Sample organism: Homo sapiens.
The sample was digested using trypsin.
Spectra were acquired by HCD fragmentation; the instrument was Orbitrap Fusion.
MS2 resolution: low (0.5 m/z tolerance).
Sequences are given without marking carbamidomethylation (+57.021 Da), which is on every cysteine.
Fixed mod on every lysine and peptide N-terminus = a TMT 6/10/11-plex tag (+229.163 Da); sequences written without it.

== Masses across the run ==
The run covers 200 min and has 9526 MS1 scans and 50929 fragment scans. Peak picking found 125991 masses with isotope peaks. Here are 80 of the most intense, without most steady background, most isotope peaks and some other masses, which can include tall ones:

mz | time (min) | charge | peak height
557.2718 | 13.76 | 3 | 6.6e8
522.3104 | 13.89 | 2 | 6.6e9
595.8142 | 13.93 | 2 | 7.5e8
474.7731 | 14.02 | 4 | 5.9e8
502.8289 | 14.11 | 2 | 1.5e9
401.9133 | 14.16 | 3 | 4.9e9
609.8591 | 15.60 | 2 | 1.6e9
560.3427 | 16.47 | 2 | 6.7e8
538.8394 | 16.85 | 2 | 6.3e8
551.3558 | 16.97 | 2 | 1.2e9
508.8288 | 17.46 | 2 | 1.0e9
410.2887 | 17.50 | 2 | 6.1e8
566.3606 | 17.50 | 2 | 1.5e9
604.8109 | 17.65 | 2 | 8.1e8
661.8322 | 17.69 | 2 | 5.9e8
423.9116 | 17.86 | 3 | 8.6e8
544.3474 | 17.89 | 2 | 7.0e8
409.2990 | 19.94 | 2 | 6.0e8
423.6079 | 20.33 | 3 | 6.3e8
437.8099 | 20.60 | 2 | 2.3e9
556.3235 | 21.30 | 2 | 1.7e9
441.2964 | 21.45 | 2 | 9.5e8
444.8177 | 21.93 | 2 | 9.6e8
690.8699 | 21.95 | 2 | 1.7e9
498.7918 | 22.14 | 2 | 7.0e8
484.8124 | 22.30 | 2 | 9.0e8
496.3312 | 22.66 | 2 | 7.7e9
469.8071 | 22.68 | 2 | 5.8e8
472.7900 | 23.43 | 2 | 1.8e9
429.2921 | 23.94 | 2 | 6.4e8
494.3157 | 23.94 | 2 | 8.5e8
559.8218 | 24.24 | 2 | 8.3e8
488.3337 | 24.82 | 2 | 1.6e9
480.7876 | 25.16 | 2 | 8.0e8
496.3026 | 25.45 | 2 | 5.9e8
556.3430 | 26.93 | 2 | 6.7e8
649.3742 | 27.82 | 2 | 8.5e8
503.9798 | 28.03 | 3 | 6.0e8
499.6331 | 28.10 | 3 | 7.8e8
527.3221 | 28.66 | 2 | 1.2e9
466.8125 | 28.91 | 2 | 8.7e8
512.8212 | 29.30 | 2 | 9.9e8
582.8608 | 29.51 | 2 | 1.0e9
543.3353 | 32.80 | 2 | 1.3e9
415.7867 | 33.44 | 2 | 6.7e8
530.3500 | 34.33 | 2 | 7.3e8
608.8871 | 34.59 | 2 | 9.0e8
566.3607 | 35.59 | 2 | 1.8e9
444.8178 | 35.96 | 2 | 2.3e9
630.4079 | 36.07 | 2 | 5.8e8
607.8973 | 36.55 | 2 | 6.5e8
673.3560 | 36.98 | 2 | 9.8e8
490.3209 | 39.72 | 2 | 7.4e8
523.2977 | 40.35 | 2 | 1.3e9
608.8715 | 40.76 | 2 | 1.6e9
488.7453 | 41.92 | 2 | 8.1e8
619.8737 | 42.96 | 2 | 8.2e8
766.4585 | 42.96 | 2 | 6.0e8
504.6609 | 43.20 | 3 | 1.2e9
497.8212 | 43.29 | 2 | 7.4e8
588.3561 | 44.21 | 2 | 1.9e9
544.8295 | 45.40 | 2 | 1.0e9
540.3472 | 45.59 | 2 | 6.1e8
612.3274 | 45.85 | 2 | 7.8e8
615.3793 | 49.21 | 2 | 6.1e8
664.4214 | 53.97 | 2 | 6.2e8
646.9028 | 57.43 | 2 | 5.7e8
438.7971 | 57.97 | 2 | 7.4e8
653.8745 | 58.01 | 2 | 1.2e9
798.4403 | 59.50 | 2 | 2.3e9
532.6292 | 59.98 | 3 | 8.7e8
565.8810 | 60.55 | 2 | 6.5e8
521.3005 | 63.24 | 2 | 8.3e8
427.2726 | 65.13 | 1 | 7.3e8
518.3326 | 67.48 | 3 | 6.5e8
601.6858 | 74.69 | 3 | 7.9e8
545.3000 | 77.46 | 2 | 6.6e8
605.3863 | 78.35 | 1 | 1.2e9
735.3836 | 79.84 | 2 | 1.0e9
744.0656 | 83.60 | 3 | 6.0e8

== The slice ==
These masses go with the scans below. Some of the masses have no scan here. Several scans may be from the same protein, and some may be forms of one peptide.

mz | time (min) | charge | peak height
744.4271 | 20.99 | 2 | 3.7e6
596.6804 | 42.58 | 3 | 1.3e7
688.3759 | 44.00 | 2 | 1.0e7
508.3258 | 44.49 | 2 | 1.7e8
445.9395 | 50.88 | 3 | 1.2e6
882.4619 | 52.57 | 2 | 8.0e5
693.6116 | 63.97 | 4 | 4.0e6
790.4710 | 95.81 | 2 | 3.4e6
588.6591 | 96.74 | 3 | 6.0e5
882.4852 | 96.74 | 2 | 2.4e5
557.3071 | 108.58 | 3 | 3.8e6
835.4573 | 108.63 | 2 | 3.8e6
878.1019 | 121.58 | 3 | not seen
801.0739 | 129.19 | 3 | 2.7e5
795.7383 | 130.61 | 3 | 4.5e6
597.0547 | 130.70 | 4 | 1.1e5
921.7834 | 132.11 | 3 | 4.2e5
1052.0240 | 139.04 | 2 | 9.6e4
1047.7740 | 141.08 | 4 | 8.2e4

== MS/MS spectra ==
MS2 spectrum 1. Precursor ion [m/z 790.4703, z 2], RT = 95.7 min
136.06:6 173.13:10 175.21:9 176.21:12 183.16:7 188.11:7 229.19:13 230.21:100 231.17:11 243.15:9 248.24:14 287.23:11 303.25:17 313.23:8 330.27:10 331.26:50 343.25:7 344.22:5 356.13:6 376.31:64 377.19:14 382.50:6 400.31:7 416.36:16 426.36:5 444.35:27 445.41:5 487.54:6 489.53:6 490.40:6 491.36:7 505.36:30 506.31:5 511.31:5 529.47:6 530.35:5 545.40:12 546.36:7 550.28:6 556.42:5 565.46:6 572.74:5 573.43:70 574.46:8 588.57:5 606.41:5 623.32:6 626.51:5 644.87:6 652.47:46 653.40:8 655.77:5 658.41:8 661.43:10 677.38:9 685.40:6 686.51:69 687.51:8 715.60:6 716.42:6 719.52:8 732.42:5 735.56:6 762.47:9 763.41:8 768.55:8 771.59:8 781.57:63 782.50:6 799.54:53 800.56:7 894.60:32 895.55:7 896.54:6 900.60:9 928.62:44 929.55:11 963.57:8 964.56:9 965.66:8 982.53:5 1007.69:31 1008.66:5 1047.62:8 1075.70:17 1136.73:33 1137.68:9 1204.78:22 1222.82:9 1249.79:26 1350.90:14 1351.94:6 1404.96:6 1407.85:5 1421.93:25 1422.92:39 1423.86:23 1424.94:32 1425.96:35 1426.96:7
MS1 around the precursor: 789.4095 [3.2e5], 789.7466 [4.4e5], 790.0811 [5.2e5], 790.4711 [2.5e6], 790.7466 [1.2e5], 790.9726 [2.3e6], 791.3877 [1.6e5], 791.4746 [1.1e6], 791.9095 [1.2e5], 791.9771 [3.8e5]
Ion assignments: 303.25 (a1) | 331.26 (b1) | 376.31 (y1) | 377.19 (y1 M+1) | 416.36 (a2) | 426.36 (b2-H2O) | 444.35 (b2) | 445.41 (b2 M+1) | 505.36 (y2) | 506.31 (y2 M+1) | 545.40 (a3) | 556.42 (b3-NH3) | 573.43 (b3) | 574.46 (b3 M+1) | 652.47 (y3) | 653.40 (y3 M+1) | 686.51 (b4) | 687.51 (b4 M+1) | 771.59 (a5) | 799.54 (b5) | 800.56 (b5 M+1) | 894.60 (y5) | 895.55 (y5 M+1) | 900.60 (a6) | 928.62 (b6) | 929.55 (b6 M+1) | 1007.69 (y6) | 1008.66 (y6 M+1) | 1075.70 (b7) | 1136.73 (y7) | 1137.68 (y7 M+1) | 1204.78 (b8) | 1249.79 (y8)
ID: TIELIEFEK
Match confidence: near certain
Other contenders: none found

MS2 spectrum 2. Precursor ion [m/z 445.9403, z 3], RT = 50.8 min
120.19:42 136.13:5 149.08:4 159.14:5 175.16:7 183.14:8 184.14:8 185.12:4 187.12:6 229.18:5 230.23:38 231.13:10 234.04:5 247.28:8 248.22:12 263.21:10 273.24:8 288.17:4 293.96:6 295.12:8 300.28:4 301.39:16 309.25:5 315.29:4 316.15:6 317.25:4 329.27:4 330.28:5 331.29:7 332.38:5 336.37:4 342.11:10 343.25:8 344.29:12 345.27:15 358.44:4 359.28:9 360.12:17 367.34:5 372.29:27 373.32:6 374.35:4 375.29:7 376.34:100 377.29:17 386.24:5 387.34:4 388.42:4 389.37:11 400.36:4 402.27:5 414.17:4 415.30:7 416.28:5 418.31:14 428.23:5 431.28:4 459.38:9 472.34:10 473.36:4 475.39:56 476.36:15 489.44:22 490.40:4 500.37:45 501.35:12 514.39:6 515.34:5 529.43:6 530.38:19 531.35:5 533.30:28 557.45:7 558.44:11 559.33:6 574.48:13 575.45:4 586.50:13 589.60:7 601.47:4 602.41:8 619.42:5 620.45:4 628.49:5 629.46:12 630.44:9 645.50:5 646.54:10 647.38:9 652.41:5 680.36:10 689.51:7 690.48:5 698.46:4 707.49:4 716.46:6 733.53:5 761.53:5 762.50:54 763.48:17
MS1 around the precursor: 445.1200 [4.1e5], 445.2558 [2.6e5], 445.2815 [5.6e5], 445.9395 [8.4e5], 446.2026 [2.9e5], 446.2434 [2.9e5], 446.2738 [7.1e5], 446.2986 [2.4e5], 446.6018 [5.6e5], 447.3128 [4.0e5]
Ion assignments: 120.19 (imm. F) | 273.24 (a1) | 301.39 (b1) | 344.29 (a2) | 345.27 (y4^2) | 359.28 (y1-NH3) | 372.29 (b2) | 373.32 (b2 M+1) | 376.34 (y1) | 377.29 (y1 M+1) | 472.34 (a3) | 475.39 (y2) | 476.36 (y2 M+1) | 500.37 (b3) | 501.35 (b3 M+1) | 574.48 (y3) | 575.45 (y3 M+1) | 629.46 (b4-H2O) | 689.51 (y4) | 762.50 (b5) | 763.48 (b5 M+1)
ID: AAQFDVVK
Match confidence: near certain
Other contenders: none found

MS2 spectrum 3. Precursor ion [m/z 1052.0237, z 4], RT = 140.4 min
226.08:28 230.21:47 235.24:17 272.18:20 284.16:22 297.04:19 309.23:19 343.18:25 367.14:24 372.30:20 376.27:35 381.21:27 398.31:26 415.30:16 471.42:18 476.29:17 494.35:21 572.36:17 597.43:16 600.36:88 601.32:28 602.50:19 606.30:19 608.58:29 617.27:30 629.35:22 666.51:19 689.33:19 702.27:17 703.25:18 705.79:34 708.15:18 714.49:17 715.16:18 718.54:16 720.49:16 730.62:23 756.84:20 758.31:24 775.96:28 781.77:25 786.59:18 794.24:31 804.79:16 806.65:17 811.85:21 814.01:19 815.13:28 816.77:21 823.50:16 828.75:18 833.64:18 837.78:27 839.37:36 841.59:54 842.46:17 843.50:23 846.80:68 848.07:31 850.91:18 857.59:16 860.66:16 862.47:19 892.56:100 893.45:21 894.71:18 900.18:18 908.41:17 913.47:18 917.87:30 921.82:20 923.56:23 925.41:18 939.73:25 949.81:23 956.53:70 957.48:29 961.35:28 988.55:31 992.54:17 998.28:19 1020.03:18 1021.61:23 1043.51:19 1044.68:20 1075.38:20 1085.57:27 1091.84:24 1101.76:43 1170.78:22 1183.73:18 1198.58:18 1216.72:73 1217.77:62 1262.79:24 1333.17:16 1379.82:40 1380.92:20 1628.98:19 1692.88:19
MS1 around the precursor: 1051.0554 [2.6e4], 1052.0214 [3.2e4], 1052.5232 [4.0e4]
Ion assignments: 272.18 (y2) | 372.30 (a2) | 471.42 (b3) | 600.36 (b4) | 601.32 (b4 M+1) | 629.35 (y5) | 823.50 (b7-H2O) | 841.59 (b7) | 956.53 (y8) | 957.48 (y8 M+1) | 988.55 (b8) | 1085.57 (y9) | 1101.76 (b9) | 1216.72 (b10) | 1217.77 (b10 M+1) | 1379.82 (b11) | 1380.92 (b11 M+1) | 1692.88 (y16)
ID: GLAEPGSFLDYPSTEPQPGPELPPGDGALEPETPM[+15.9949]LPR picked at isotope +1
Match confidence: very likely
Other contenders: none found

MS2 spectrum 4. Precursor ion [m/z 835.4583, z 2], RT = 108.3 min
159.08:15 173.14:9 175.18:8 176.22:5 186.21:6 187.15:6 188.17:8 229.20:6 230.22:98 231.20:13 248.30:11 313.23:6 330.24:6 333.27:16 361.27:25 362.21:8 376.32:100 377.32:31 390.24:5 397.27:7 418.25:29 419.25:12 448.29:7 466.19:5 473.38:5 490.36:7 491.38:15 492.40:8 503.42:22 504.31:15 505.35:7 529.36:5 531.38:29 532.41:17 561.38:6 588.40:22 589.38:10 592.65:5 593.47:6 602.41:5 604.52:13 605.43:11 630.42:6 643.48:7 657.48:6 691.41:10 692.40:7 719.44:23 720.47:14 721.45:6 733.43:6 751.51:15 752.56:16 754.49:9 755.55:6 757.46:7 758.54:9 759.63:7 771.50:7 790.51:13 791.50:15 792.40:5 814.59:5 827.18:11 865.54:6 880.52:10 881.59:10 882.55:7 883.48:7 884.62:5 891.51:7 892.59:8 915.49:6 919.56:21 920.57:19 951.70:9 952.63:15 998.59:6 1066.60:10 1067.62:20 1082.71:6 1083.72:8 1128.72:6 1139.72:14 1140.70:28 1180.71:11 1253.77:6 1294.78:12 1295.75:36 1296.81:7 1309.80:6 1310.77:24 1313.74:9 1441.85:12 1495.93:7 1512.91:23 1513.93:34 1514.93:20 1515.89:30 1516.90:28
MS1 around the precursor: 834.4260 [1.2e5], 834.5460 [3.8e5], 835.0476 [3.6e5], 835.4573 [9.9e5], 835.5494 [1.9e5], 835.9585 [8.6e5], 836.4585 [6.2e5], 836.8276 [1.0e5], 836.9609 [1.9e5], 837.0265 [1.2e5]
Ion assignments: 333.27 (a1) | 361.27 (b1) | 362.21 (b1 M+1) | 376.32 (y1) | 377.32 (y1 M+1) | 390.24 (a2) | 418.25 (b2) | 473.38 (y2-H2O) | 491.38 (y2) | 503.42 (a3) | 531.38 (b3) | 588.40 (b4) | 589.38 (b4 M+1) | 604.52 (y3) | 691.41 (a5) | 719.44 (b5) | 720.47 (b5 M+1) | 733.43 (y4-H2O) | 751.51 (y4) | 790.51 (b6) | 880.52 (y5) | 891.51 (a7) | 919.56 (b7) | 951.70 (y6) | 1066.60 (b8) | 1082.71 (y7) | 1139.72 (y8) | 1294.78 (b10) | 1309.80 (y10)
ID: MGIGMAEFLDK
Match confidence: near certain
Other contenders: none found

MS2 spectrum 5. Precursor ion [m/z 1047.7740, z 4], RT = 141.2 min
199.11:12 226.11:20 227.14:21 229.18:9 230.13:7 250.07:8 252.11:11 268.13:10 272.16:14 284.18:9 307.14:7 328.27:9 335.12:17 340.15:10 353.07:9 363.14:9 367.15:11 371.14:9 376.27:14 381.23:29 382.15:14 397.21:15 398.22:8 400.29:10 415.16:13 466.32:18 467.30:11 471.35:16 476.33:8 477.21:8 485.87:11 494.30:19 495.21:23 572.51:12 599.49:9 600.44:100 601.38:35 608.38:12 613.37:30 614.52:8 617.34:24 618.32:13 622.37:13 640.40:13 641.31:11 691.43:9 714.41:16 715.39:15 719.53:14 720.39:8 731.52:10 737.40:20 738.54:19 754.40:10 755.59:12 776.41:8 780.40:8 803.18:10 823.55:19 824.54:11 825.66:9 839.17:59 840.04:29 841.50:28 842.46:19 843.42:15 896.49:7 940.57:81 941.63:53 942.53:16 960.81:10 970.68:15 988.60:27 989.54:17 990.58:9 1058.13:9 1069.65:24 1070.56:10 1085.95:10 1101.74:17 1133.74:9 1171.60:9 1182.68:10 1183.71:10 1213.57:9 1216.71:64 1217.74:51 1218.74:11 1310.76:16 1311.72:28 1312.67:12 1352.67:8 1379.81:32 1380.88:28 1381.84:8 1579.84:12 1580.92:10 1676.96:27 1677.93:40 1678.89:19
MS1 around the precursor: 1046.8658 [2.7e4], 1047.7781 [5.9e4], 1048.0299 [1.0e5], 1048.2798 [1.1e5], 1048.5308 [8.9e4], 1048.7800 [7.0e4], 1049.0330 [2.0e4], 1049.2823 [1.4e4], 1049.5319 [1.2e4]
Ion assignments: 272.16 (y2) | 307.14 (y5^2) | 400.29 (b2) | 471.35 (b3) | 600.44 (b4) | 601.38 (b4 M+1) | 613.37 (y5) | 614.52 (y5 M+1) | 714.41 (y6) | 754.40 (b6) | 823.55 (b7-H2O) | 824.54 (b7-H2O M+1) | 839.17 (y16^2) | 841.50 (b7) | 842.46 (b7 M+1) | 940.57 (y8) | 941.63 (y8 M+1) | 988.60 (b8) | 989.54 (b8 M+1) | 1069.65 (y9) | 1070.56 (y9 M+1) | 1085.95 (y21^2) | 1101.74 (b9) | 1182.68 (y10) | 1216.71 (b10) | 1217.74 (b10 M+1) | 1310.76 (y12) | 1379.81 (b11) | 1380.88 (b11 M+1) | 1579.84 (y15) | 1580.92 (y15 M+1) | 1676.96 (y16)
ID: GLAEPGSFLDYPSTEPQPGPELPPGDGALEPETPMLPR
Match confidence: near certain
Other contenders: none found

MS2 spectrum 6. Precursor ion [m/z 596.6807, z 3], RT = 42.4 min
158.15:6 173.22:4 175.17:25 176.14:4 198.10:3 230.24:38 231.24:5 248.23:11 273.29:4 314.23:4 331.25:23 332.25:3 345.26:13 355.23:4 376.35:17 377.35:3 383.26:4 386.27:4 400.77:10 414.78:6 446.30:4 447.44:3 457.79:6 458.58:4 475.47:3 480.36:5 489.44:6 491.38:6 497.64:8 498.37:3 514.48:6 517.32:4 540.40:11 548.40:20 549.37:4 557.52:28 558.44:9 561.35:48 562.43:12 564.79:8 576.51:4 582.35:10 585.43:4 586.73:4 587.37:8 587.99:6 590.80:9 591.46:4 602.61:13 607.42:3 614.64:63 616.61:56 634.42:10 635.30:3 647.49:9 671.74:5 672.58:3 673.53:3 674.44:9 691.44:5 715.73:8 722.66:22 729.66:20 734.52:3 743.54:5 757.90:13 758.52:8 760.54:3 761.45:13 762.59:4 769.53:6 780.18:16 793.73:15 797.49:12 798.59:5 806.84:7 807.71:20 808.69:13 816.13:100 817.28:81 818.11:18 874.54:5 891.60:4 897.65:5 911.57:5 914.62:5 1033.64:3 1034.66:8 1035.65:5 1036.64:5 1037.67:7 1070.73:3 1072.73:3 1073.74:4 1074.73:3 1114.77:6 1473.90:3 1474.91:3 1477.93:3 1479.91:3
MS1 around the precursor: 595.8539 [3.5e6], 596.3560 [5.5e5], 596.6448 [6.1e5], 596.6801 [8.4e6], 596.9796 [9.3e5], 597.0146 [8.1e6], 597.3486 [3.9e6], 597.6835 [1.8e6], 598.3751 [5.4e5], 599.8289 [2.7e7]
Ion assignments: 158.15 (y1-NH3) | 175.17 (y1) | 314.23 (y3-NH3) | 331.25 (y3) | 345.26 (b1) | 446.30 (b2) | 457.79 (y6^2) | 514.48 (y7^2) | 540.40 (y5-NH3) | 561.35 (b3) | 562.43 (b3 M+1) | 590.80 (precursor-H2O^3) | 614.64 (y9^2) | 616.61 (b7^2) | 674.44 (b4) | 722.66 (y11^2) | 729.66 (b9^2) | 757.90 (b10^2) | 761.45 (b5) | 762.59 (b5 M+1) | 807.71 (b11^2) | 874.54 (b6) | 914.62 (y6) | 1114.77 (y8)
ID: DTDISIKPEGVR
Match confidence: near certain
Other contenders: none found

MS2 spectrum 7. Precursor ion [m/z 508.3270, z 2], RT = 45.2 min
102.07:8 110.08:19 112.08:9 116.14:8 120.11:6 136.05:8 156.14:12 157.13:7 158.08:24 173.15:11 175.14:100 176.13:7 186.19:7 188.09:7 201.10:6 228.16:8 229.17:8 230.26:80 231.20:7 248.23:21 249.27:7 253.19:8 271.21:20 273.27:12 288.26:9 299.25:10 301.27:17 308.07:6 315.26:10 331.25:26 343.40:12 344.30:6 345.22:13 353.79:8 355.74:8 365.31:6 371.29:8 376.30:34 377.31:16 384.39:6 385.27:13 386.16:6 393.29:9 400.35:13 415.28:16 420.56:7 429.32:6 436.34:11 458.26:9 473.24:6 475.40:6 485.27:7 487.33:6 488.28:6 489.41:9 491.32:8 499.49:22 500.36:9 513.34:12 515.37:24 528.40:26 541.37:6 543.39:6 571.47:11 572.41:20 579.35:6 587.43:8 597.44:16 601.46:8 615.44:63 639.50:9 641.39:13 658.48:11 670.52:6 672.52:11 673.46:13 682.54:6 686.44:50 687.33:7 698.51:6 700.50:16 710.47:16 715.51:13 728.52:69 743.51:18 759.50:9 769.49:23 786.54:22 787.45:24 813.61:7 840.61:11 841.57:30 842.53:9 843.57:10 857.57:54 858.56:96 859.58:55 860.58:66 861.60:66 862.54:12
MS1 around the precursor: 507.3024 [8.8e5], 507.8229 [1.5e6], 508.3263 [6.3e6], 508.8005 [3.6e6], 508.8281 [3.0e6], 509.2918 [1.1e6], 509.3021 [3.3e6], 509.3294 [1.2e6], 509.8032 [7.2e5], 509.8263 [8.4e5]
Ion assignments: 175.14 (y1) | 271.21 (y2-NH3) | 273.27 (a1) | 288.26 (y2) | 301.27 (b1) | 384.39 (y3-NH3) | 415.28 (b2) | 499.49 (precursor-H2O^2) | 528.40 (b3) | 597.44 (b4-H2O) | 601.46 (y5) | 615.44 (b4) | 698.51 (y6-NH3) | 710.47 (b5-H2O) | 715.51 (y6) | 728.52 (b5) | 813.61 (a6) | 841.57 (b6) | 842.53 (b6 M+1)
ID: ANLSLLR
Match confidence: likely
Other contenders: none found

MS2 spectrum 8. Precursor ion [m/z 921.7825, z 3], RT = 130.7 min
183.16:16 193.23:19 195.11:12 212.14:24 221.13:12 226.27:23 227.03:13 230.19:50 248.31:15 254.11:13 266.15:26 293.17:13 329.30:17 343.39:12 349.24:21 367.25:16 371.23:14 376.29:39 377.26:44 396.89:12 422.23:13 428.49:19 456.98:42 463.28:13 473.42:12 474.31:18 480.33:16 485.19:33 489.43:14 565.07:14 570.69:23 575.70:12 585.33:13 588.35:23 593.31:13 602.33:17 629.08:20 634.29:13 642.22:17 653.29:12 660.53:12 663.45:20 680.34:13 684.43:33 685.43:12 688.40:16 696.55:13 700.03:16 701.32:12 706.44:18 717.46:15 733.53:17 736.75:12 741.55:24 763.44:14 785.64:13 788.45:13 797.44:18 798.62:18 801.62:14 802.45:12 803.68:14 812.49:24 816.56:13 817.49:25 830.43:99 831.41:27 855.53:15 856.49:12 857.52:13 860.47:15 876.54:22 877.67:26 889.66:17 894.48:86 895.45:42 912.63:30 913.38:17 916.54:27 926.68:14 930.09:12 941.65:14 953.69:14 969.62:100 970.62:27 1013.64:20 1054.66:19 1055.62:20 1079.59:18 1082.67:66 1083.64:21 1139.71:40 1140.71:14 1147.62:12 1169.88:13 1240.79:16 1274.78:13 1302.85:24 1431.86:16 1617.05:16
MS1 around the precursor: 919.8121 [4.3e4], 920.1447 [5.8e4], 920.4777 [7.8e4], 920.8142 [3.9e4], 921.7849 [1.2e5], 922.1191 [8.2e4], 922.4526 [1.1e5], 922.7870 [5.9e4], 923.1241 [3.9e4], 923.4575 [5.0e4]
Ion assignments: 349.24 (a1) | 377.26 (b1) | 456.98 (b8^2) | 474.31 (b2) | 684.43 (b4) | 685.43 (b4 M+1) | 741.55 (b5) | 797.44 (y8) | 798.62 (b6) | 855.53 (b7) | 857.52 (b16^2) | 894.48 (y9) | 895.45 (y9 M+1) | 912.63 (b8) | 941.65 (a9) | 969.62 (b9) | 970.62 (b9 M+1) | 1054.66 (a10) | 1082.67 (b10) | 1083.64 (b10 M+1) | 1139.71 (b11) | 1140.71 (b11 M+1) | 1147.62 (y12) | 1274.78 (a12) | 1302.85 (b12) | 1431.86 (b13)
ID: FPPLGGGGGIGYEANPGVPPATM[+15.9949]SGSM
Match confidence: toss-up
Other contenders: FPPLGGGGGIGYEANPGVPPATMSGSM[+15.9949], toss-up

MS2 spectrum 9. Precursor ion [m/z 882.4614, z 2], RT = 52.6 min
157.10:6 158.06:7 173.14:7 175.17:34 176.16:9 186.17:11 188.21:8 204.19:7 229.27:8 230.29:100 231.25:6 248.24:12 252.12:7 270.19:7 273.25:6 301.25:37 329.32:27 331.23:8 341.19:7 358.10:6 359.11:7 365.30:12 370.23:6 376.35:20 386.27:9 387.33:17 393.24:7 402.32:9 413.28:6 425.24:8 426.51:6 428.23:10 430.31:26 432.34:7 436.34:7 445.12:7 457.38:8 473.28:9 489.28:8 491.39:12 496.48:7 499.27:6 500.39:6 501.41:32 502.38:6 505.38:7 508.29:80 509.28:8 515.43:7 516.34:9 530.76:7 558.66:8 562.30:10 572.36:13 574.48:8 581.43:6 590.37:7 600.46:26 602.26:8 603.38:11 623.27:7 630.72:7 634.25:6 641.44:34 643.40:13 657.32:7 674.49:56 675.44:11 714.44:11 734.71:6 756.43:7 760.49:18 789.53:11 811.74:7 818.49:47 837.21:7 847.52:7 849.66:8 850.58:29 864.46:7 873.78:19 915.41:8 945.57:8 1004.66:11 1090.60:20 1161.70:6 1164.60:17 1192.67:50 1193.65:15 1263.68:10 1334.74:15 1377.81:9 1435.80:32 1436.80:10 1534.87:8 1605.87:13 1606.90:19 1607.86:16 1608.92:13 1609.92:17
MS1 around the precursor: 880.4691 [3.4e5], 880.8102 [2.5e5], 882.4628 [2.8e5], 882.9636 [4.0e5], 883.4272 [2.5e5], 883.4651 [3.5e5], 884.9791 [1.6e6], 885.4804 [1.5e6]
Ion assignments: 157.10 (y1-H2O) | 158.06 (y1-NH3) | 175.17 (y1) | 301.25 (a1) | 329.32 (b1) | 370.23 (y3-NH3) | 386.27 (y7-H2O^2) | 387.33 (y3) | 402.32 (a2) | 413.28 (b2-NH3) | 430.31 (b2) | 473.28 (a3) | 499.27 (y4-NH3) | 501.41 (b3) | 502.38 (b3 M+1) | 516.34 (y4) | 572.36 (a4) | 600.46 (b4) | 603.38 (y5) | 674.49 (y6) | 675.44 (y6 M+1) | 760.49 (b5) | 789.53 (y7) | 847.52 (b6) | 873.78 (precursor-H2O^2) | 1004.66 (y9) | 1090.60 (b8) | 1161.70 (b9) | 1164.60 (y10) | 1263.68 (y11) | 1334.74 (y12) | 1377.81 (b11) | 1435.80 (y13) | 1436.80 (y13 M+1)
ID: VTAVCSQDASELVR
Match confidence: near certain
Other contenders: none found

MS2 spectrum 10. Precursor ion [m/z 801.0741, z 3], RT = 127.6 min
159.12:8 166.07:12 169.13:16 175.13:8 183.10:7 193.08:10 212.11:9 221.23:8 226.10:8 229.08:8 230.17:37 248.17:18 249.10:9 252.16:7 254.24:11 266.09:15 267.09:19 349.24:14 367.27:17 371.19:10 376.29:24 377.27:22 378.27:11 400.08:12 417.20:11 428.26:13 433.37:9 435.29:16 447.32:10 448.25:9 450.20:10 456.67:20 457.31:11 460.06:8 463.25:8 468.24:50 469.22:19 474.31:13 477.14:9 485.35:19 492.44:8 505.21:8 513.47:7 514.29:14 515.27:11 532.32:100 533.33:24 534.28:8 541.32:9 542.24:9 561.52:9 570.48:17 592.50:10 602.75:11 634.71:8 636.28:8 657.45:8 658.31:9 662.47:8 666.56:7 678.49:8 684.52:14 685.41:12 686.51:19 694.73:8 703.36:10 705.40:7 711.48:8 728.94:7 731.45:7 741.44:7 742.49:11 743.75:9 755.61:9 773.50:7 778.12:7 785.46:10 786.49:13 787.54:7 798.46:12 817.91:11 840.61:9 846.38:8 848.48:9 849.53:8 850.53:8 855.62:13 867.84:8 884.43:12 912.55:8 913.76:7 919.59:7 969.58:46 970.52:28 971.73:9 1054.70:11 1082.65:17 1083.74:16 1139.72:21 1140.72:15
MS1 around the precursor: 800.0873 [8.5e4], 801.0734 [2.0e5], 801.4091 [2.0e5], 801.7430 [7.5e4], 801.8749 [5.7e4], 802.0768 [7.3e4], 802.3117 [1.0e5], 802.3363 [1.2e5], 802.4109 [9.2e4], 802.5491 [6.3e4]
Ion assignments: 166.07 (y1) | 267.09 (y2) | 417.20 (y4-H2O) | 435.29 (y4) | 474.31 (b2) | 514.29 (y5-H2O) | 532.32 (y5) | 533.33 (y5 M+1) | 561.52 (b11-H2O^2) | 570.48 (b11^2) | 666.56 (b4-H2O) | 684.52 (b4) | 741.44 (b5) | 785.46 (y8) | 798.46 (b6) | 855.62 (b7) | 912.55 (b8) | 969.58 (b9) | 970.52 (y10) | 1054.70 (a10) | 1082.65 (b10) | 1139.72 (b11) | 1140.72 (b11 M+1)
ID: FPPLGGGGGIGYEANPGVPPATM[+15.9949]
Match confidence: near certain
Other contenders: none found

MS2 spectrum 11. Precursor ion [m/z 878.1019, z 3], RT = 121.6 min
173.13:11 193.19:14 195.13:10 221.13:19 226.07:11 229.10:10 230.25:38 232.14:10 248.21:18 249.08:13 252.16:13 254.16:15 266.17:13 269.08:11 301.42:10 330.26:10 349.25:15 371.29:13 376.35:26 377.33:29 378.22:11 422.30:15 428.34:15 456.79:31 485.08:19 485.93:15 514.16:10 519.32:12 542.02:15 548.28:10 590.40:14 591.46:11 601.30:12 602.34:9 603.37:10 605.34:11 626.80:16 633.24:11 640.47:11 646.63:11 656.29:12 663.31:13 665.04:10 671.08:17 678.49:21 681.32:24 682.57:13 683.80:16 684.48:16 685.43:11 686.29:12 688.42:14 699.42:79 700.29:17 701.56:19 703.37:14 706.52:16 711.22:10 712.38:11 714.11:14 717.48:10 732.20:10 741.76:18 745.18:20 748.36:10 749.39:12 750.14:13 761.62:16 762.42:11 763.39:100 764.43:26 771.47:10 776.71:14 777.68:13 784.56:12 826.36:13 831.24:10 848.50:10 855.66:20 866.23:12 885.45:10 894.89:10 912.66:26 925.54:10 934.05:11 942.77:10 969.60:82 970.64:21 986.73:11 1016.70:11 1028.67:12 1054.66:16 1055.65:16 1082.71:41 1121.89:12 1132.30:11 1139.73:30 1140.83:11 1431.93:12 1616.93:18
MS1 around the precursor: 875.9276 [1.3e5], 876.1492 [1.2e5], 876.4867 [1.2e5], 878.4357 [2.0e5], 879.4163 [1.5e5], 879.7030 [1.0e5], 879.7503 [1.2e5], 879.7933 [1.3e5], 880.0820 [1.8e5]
Compared with scan 10, this peptide measures about 231.08 Da heavier. The peaks in common include scan 10's b4, b7, b8, b9, b10 and b11. Moved by the same mass: that scan's y5 to 763.39 (y8 here), y8 to 1016.70 (y11 here).
Ion assignments: 232.14 (y3-H2O) | 349.25 (a1) | 377.33 (b1) | 456.79 (b8^2) | 684.48 (b4) | 763.39 (y8) | 764.43 (y8 M+1) | 855.66 (b7) | 912.66 (b8) | 969.60 (b9) | 970.64 (b9 M+1) | 1016.70 (y11) | 1054.66 (a10) | 1082.71 (b10) | 1139.73 (b11) | 1140.83 (b11 M+1) | 1431.93 (b13) | 1616.93 (b15)
ID: FPPLGGGGGIGYEANPGVPPATM[+15.9949]SGS
Match confidence: very likely
Other contenders: none found

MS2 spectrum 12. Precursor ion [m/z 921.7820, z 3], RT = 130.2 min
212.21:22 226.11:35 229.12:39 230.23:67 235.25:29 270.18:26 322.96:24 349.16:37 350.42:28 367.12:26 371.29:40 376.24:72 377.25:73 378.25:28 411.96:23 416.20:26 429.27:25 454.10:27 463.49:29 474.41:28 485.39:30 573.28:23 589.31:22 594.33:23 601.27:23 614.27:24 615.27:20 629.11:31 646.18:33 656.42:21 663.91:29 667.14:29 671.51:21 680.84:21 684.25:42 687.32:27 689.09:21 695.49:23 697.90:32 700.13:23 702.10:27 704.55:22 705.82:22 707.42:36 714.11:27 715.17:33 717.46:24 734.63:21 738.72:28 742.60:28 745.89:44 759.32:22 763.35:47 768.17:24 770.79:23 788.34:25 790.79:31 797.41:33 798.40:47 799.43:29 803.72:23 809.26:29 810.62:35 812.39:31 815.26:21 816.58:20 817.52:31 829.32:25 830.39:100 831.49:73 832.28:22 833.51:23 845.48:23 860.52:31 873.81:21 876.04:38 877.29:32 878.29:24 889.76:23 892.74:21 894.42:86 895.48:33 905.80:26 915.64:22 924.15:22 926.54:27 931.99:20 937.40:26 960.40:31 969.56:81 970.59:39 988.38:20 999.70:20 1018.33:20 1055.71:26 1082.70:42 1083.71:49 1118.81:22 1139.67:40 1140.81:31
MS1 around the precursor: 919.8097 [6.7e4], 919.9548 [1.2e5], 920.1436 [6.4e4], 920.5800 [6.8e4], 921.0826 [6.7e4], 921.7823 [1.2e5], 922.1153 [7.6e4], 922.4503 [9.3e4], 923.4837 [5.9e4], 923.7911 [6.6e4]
Compared with scan 11, the neutral mass is about 131.04 Da heavier. Recurring here: scan 11's b1, b9, b10 and b11. Moved by the same mass: scan 11's y8 to 894.42 (y9 here).
Ion assignments: 377.25 (b1) | 474.41 (b2) | 629.11 (y6) | 656.42 (a4) | 707.42 (b13-H2O^2) | 797.41 (y8) | 798.40 (b6) | 799.43 (b6 M+1) | 894.42 (y9) | 895.48 (y9 M+1) | 969.56 (b9) | 970.59 (b9 M+1) | 1082.70 (b10) | 1118.81 (b22^2) | 1139.67 (b11) | 1140.81 (b11 M+1)
ID: FPPLGGGGGIGYEANPGVPPATM[+15.9949]SGSM
Match confidence: likely
Other contenders: FPPLGGGGGIGYEANPGVPPATMSGSM[+15.9949], long shot

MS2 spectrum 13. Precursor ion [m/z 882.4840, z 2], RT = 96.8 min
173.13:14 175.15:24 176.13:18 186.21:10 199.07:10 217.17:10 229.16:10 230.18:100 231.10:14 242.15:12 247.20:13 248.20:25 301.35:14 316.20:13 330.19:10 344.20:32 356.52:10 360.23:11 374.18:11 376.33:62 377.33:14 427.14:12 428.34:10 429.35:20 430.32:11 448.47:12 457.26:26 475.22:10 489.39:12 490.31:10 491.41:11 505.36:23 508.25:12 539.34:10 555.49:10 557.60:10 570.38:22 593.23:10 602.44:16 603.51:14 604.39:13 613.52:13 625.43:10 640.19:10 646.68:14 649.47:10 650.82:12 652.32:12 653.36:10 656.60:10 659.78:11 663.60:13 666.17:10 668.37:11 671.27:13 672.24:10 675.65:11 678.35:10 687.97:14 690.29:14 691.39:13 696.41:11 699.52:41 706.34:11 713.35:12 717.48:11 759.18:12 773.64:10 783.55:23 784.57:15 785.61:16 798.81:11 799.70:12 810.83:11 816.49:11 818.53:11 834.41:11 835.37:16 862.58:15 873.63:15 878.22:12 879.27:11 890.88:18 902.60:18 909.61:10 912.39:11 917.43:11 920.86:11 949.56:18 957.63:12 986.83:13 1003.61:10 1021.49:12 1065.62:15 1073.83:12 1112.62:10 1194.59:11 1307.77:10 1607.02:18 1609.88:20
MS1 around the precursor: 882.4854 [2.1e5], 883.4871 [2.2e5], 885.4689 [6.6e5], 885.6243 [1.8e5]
Ion assignments: 316.20 (a1) | 344.20 (b1) | 376.33 (y1) | 377.33 (y1 M+1) | 429.35 (a2) | 457.26 (b2) | 505.36 (y2) | 570.38 (b3) | 652.32 (y3) | 699.52 (b4) | 862.58 (b5) | 873.63 (precursor-H2O^2) | 902.60 (y5) | 949.56 (b6) | 1065.62 (y6) | 1112.62 (b7) | 1194.59 (y7) | 1307.77 (y8)
ID: NLLEYSYFEK
Match confidence: near certain
Other contenders: none found

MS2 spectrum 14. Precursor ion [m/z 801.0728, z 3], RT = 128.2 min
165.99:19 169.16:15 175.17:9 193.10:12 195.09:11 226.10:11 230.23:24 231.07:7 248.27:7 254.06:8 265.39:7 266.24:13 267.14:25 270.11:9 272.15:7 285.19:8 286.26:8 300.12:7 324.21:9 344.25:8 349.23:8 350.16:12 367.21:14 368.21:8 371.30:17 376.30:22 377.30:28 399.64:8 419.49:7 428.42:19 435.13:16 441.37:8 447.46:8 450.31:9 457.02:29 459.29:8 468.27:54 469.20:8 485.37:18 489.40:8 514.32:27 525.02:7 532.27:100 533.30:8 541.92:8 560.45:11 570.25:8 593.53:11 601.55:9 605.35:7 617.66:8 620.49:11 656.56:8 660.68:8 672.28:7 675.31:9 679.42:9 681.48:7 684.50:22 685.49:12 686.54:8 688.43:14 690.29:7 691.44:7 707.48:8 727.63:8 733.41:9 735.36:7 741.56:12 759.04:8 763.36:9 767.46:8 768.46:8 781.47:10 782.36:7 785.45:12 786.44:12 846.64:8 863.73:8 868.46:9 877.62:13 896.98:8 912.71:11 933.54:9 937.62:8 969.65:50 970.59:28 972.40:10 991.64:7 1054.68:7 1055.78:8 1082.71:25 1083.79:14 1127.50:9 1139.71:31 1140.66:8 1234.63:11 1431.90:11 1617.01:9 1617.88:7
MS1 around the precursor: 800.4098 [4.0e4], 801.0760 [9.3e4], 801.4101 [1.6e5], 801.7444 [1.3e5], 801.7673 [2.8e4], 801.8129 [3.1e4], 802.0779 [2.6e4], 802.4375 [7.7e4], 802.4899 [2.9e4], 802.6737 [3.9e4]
The same precursor as scan 10. Recurring here: scan 10's b10, b11, b11^2, y1, y2, y4, y5 and y8.
Ion assignments: 165.99 (y1) | 267.14 (y2) | 349.23 (a1) | 377.30 (b1) | 435.13 (y4) | 514.32 (y5-H2O) | 532.27 (y5) | 533.30 (y5 M+1) | 570.25 (b11^2) | 684.50 (b4) | 685.49 (b4 M+1) | 688.43 (y7) | 707.48 (b13-H2O^2) | 741.56 (b5) | 767.46 (y8-H2O) | 785.45 (y8) | 912.71 (b8) | 969.65 (b9) | 1054.68 (a10) | 1082.71 (b10) | 1083.79 (b10 M+1) | 1139.71 (b11) | 1140.66 (b11 M+1) | 1431.90 (b13) | 1617.01 (b15) | 1617.88 (b15 M+1)
ID: FPPLGGGGGIGYEANPGVPPATM[+15.9949]
Match confidence: near certain
Other contenders: none found

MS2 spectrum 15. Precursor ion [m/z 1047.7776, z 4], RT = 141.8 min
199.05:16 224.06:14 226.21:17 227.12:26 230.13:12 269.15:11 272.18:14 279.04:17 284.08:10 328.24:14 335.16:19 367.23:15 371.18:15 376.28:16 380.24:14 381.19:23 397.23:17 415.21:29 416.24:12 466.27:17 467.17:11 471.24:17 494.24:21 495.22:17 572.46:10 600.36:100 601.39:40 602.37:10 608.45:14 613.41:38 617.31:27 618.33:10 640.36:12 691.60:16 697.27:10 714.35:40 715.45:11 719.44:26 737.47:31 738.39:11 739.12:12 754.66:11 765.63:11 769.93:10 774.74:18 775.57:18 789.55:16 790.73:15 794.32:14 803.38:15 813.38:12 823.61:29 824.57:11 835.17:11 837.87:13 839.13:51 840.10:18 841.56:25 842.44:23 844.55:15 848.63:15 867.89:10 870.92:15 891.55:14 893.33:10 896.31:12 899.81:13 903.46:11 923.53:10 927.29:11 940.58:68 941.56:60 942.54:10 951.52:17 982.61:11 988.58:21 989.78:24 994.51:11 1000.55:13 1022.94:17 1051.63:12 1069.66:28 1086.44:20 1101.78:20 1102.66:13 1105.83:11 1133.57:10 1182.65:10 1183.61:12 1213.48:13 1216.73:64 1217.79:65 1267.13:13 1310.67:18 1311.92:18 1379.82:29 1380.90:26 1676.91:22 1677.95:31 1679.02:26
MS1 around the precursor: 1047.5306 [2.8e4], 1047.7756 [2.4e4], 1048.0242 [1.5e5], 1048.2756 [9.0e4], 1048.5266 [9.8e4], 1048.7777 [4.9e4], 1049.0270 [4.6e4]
The same precursor as scan 5. Shared peaks include scan 5's y5, y6, y8, y9, y10, y12, y16 and y16^2.
Ion assignments: 272.18 (y2) | 572.46 (a4) | 600.36 (b4) | 601.39 (b4 M+1) | 613.41 (y5) | 714.35 (y6) | 715.45 (y6 M+1) | 839.13 (y16^2) | 841.56 (b7) | 923.53 (y8-NH3) | 940.58 (y8) | 988.58 (b8) | 1051.63 (y9-H2O) | 1069.66 (y9) | 1101.78 (b9) | 1102.66 (b9 M+1) | 1182.65 (y10) | 1216.73 (b10) | 1310.67 (y12) | 1379.82 (b11) | 1380.90 (b11 M+1) | 1676.91 (y16)
ID: GLAEPGSFLDYPSTEPQPGPELPPGDGALEPETPMLPR
Match confidence: very likely
Other contenders: none found

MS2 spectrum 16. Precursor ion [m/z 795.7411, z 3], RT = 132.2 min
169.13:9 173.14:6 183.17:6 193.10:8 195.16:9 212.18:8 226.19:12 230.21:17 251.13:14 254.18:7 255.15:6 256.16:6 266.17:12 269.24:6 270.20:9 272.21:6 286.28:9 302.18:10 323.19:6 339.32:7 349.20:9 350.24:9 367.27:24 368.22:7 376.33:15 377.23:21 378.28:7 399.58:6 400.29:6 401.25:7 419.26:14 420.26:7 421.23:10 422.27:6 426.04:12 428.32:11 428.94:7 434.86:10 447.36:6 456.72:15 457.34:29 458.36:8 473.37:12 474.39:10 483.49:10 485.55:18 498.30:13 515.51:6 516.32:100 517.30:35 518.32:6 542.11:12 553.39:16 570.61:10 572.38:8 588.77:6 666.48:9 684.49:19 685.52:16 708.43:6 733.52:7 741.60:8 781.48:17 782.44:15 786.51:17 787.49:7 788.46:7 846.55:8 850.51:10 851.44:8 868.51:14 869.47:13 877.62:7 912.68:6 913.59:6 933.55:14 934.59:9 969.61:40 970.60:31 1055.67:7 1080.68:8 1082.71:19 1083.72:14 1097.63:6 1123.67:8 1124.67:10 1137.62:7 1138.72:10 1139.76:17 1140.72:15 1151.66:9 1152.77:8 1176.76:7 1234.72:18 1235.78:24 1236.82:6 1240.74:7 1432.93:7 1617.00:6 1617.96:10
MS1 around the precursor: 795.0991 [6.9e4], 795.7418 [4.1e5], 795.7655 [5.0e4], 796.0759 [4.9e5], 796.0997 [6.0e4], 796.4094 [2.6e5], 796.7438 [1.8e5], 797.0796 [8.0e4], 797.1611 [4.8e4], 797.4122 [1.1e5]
Against scan 14, this peptide measures about 16.00 Da lighter. Recurring here: that scan's b4, b5, b8, b9, b10, b11, b11^2 and b15. Moved by the same mass: scan 14's y2 to 251.13, y4 to 419.26, y5 to 516.32.
Ion assignments: 251.13 (y2) | 377.23 (b1) | 378.28 (b1 M+1) | 401.25 (y4-H2O) | 419.26 (y4) | 428.32 (b7^2) | 498.30 (y5-H2O) | 516.32 (y5) | 517.30 (y5 M+1) | 553.39 (b3-H2O) | 570.61 (b11^2) | 666.48 (b4-H2O) | 684.49 (b4) | 741.60 (b5) | 912.68 (b8) | 969.61 (b9) | 970.60 (b9 M+1) | 1082.71 (b10) | 1083.72 (b10 M+1) | 1139.76 (b11) | 1140.72 (b11 M+1) | 1617.00 (b15)
ID: FPPLGGGGGIGYEANPGVPPATM
Match confidence: near certain
Other contenders: none found

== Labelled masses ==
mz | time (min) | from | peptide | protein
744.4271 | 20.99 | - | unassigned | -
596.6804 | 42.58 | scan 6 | DTDISIKPEGVR | RTN1
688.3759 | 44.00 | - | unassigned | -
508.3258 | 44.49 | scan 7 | ANLSLLR (uncertain) | SFPQ, if the peptide is right
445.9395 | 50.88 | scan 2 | AAQFDVVK | POLR3B
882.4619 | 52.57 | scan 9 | VTAVCSQDASELVR | RTN4IP1
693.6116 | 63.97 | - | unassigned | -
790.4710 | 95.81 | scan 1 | TIELIEFEK | POLR3B
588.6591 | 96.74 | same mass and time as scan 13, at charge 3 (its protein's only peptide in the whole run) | NLLEYSYFEK | ZNF738 (rests on one peptide)
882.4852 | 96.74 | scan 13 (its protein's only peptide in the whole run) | NLLEYSYFEK | ZNF738 (rests on one peptide)
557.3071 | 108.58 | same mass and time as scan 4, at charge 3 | MGIGMAEFLDK | FDFT1
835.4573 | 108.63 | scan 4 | MGIGMAEFLDK | FDFT1
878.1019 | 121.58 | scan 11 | FPPLGGGGGIGYEANPGVPPATM[+15.9949]SGS | SFPQ
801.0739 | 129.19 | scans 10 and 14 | FPPLGGGGGIGYEANPGVPPATM[+15.9949] | SFPQ
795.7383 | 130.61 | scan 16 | FPPLGGGGGIGYEANPGVPPATM | SFPQ
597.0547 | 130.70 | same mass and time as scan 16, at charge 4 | FPPLGGGGGIGYEANPGVPPATM | SFPQ
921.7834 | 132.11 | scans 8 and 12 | FPPLGGGGGIGYEANPGVPPATM[+15.9949]SGSM (site uncertain) | SFPQ
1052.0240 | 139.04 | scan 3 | GLAEPGSFLDYPSTEPQPGPELPPGDGALEPETPM[+15.9949]LPR picked at isotope +1 | RTN1
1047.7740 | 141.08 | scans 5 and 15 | GLAEPGSFLDYPSTEPQPGPELPPGDGALEPETPMLPR | RTN1

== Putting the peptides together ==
- Scans 1 and 2: 2 peptides of DNA-directed RNA polymerase III subunit RPC2 (POLR3B, Q9NW08). These scans cover residues 397-404 and 724-732 of its 1133 residues.
- Scans 3, 5, 6 and 15: 2 peptides of Reticulon-1 (RTN1, Q16799). These scans cover residues 226-237 and 515-552 of its 776 residues.
- Scans 8, 10, 11, 12, 14 and 16: 3 peptides of Splicing factor, proline- and glutamine-rich (SFPQ, P23246). These scans cover residues 631-657 of its 707 residues. Scan 7 may belong here too.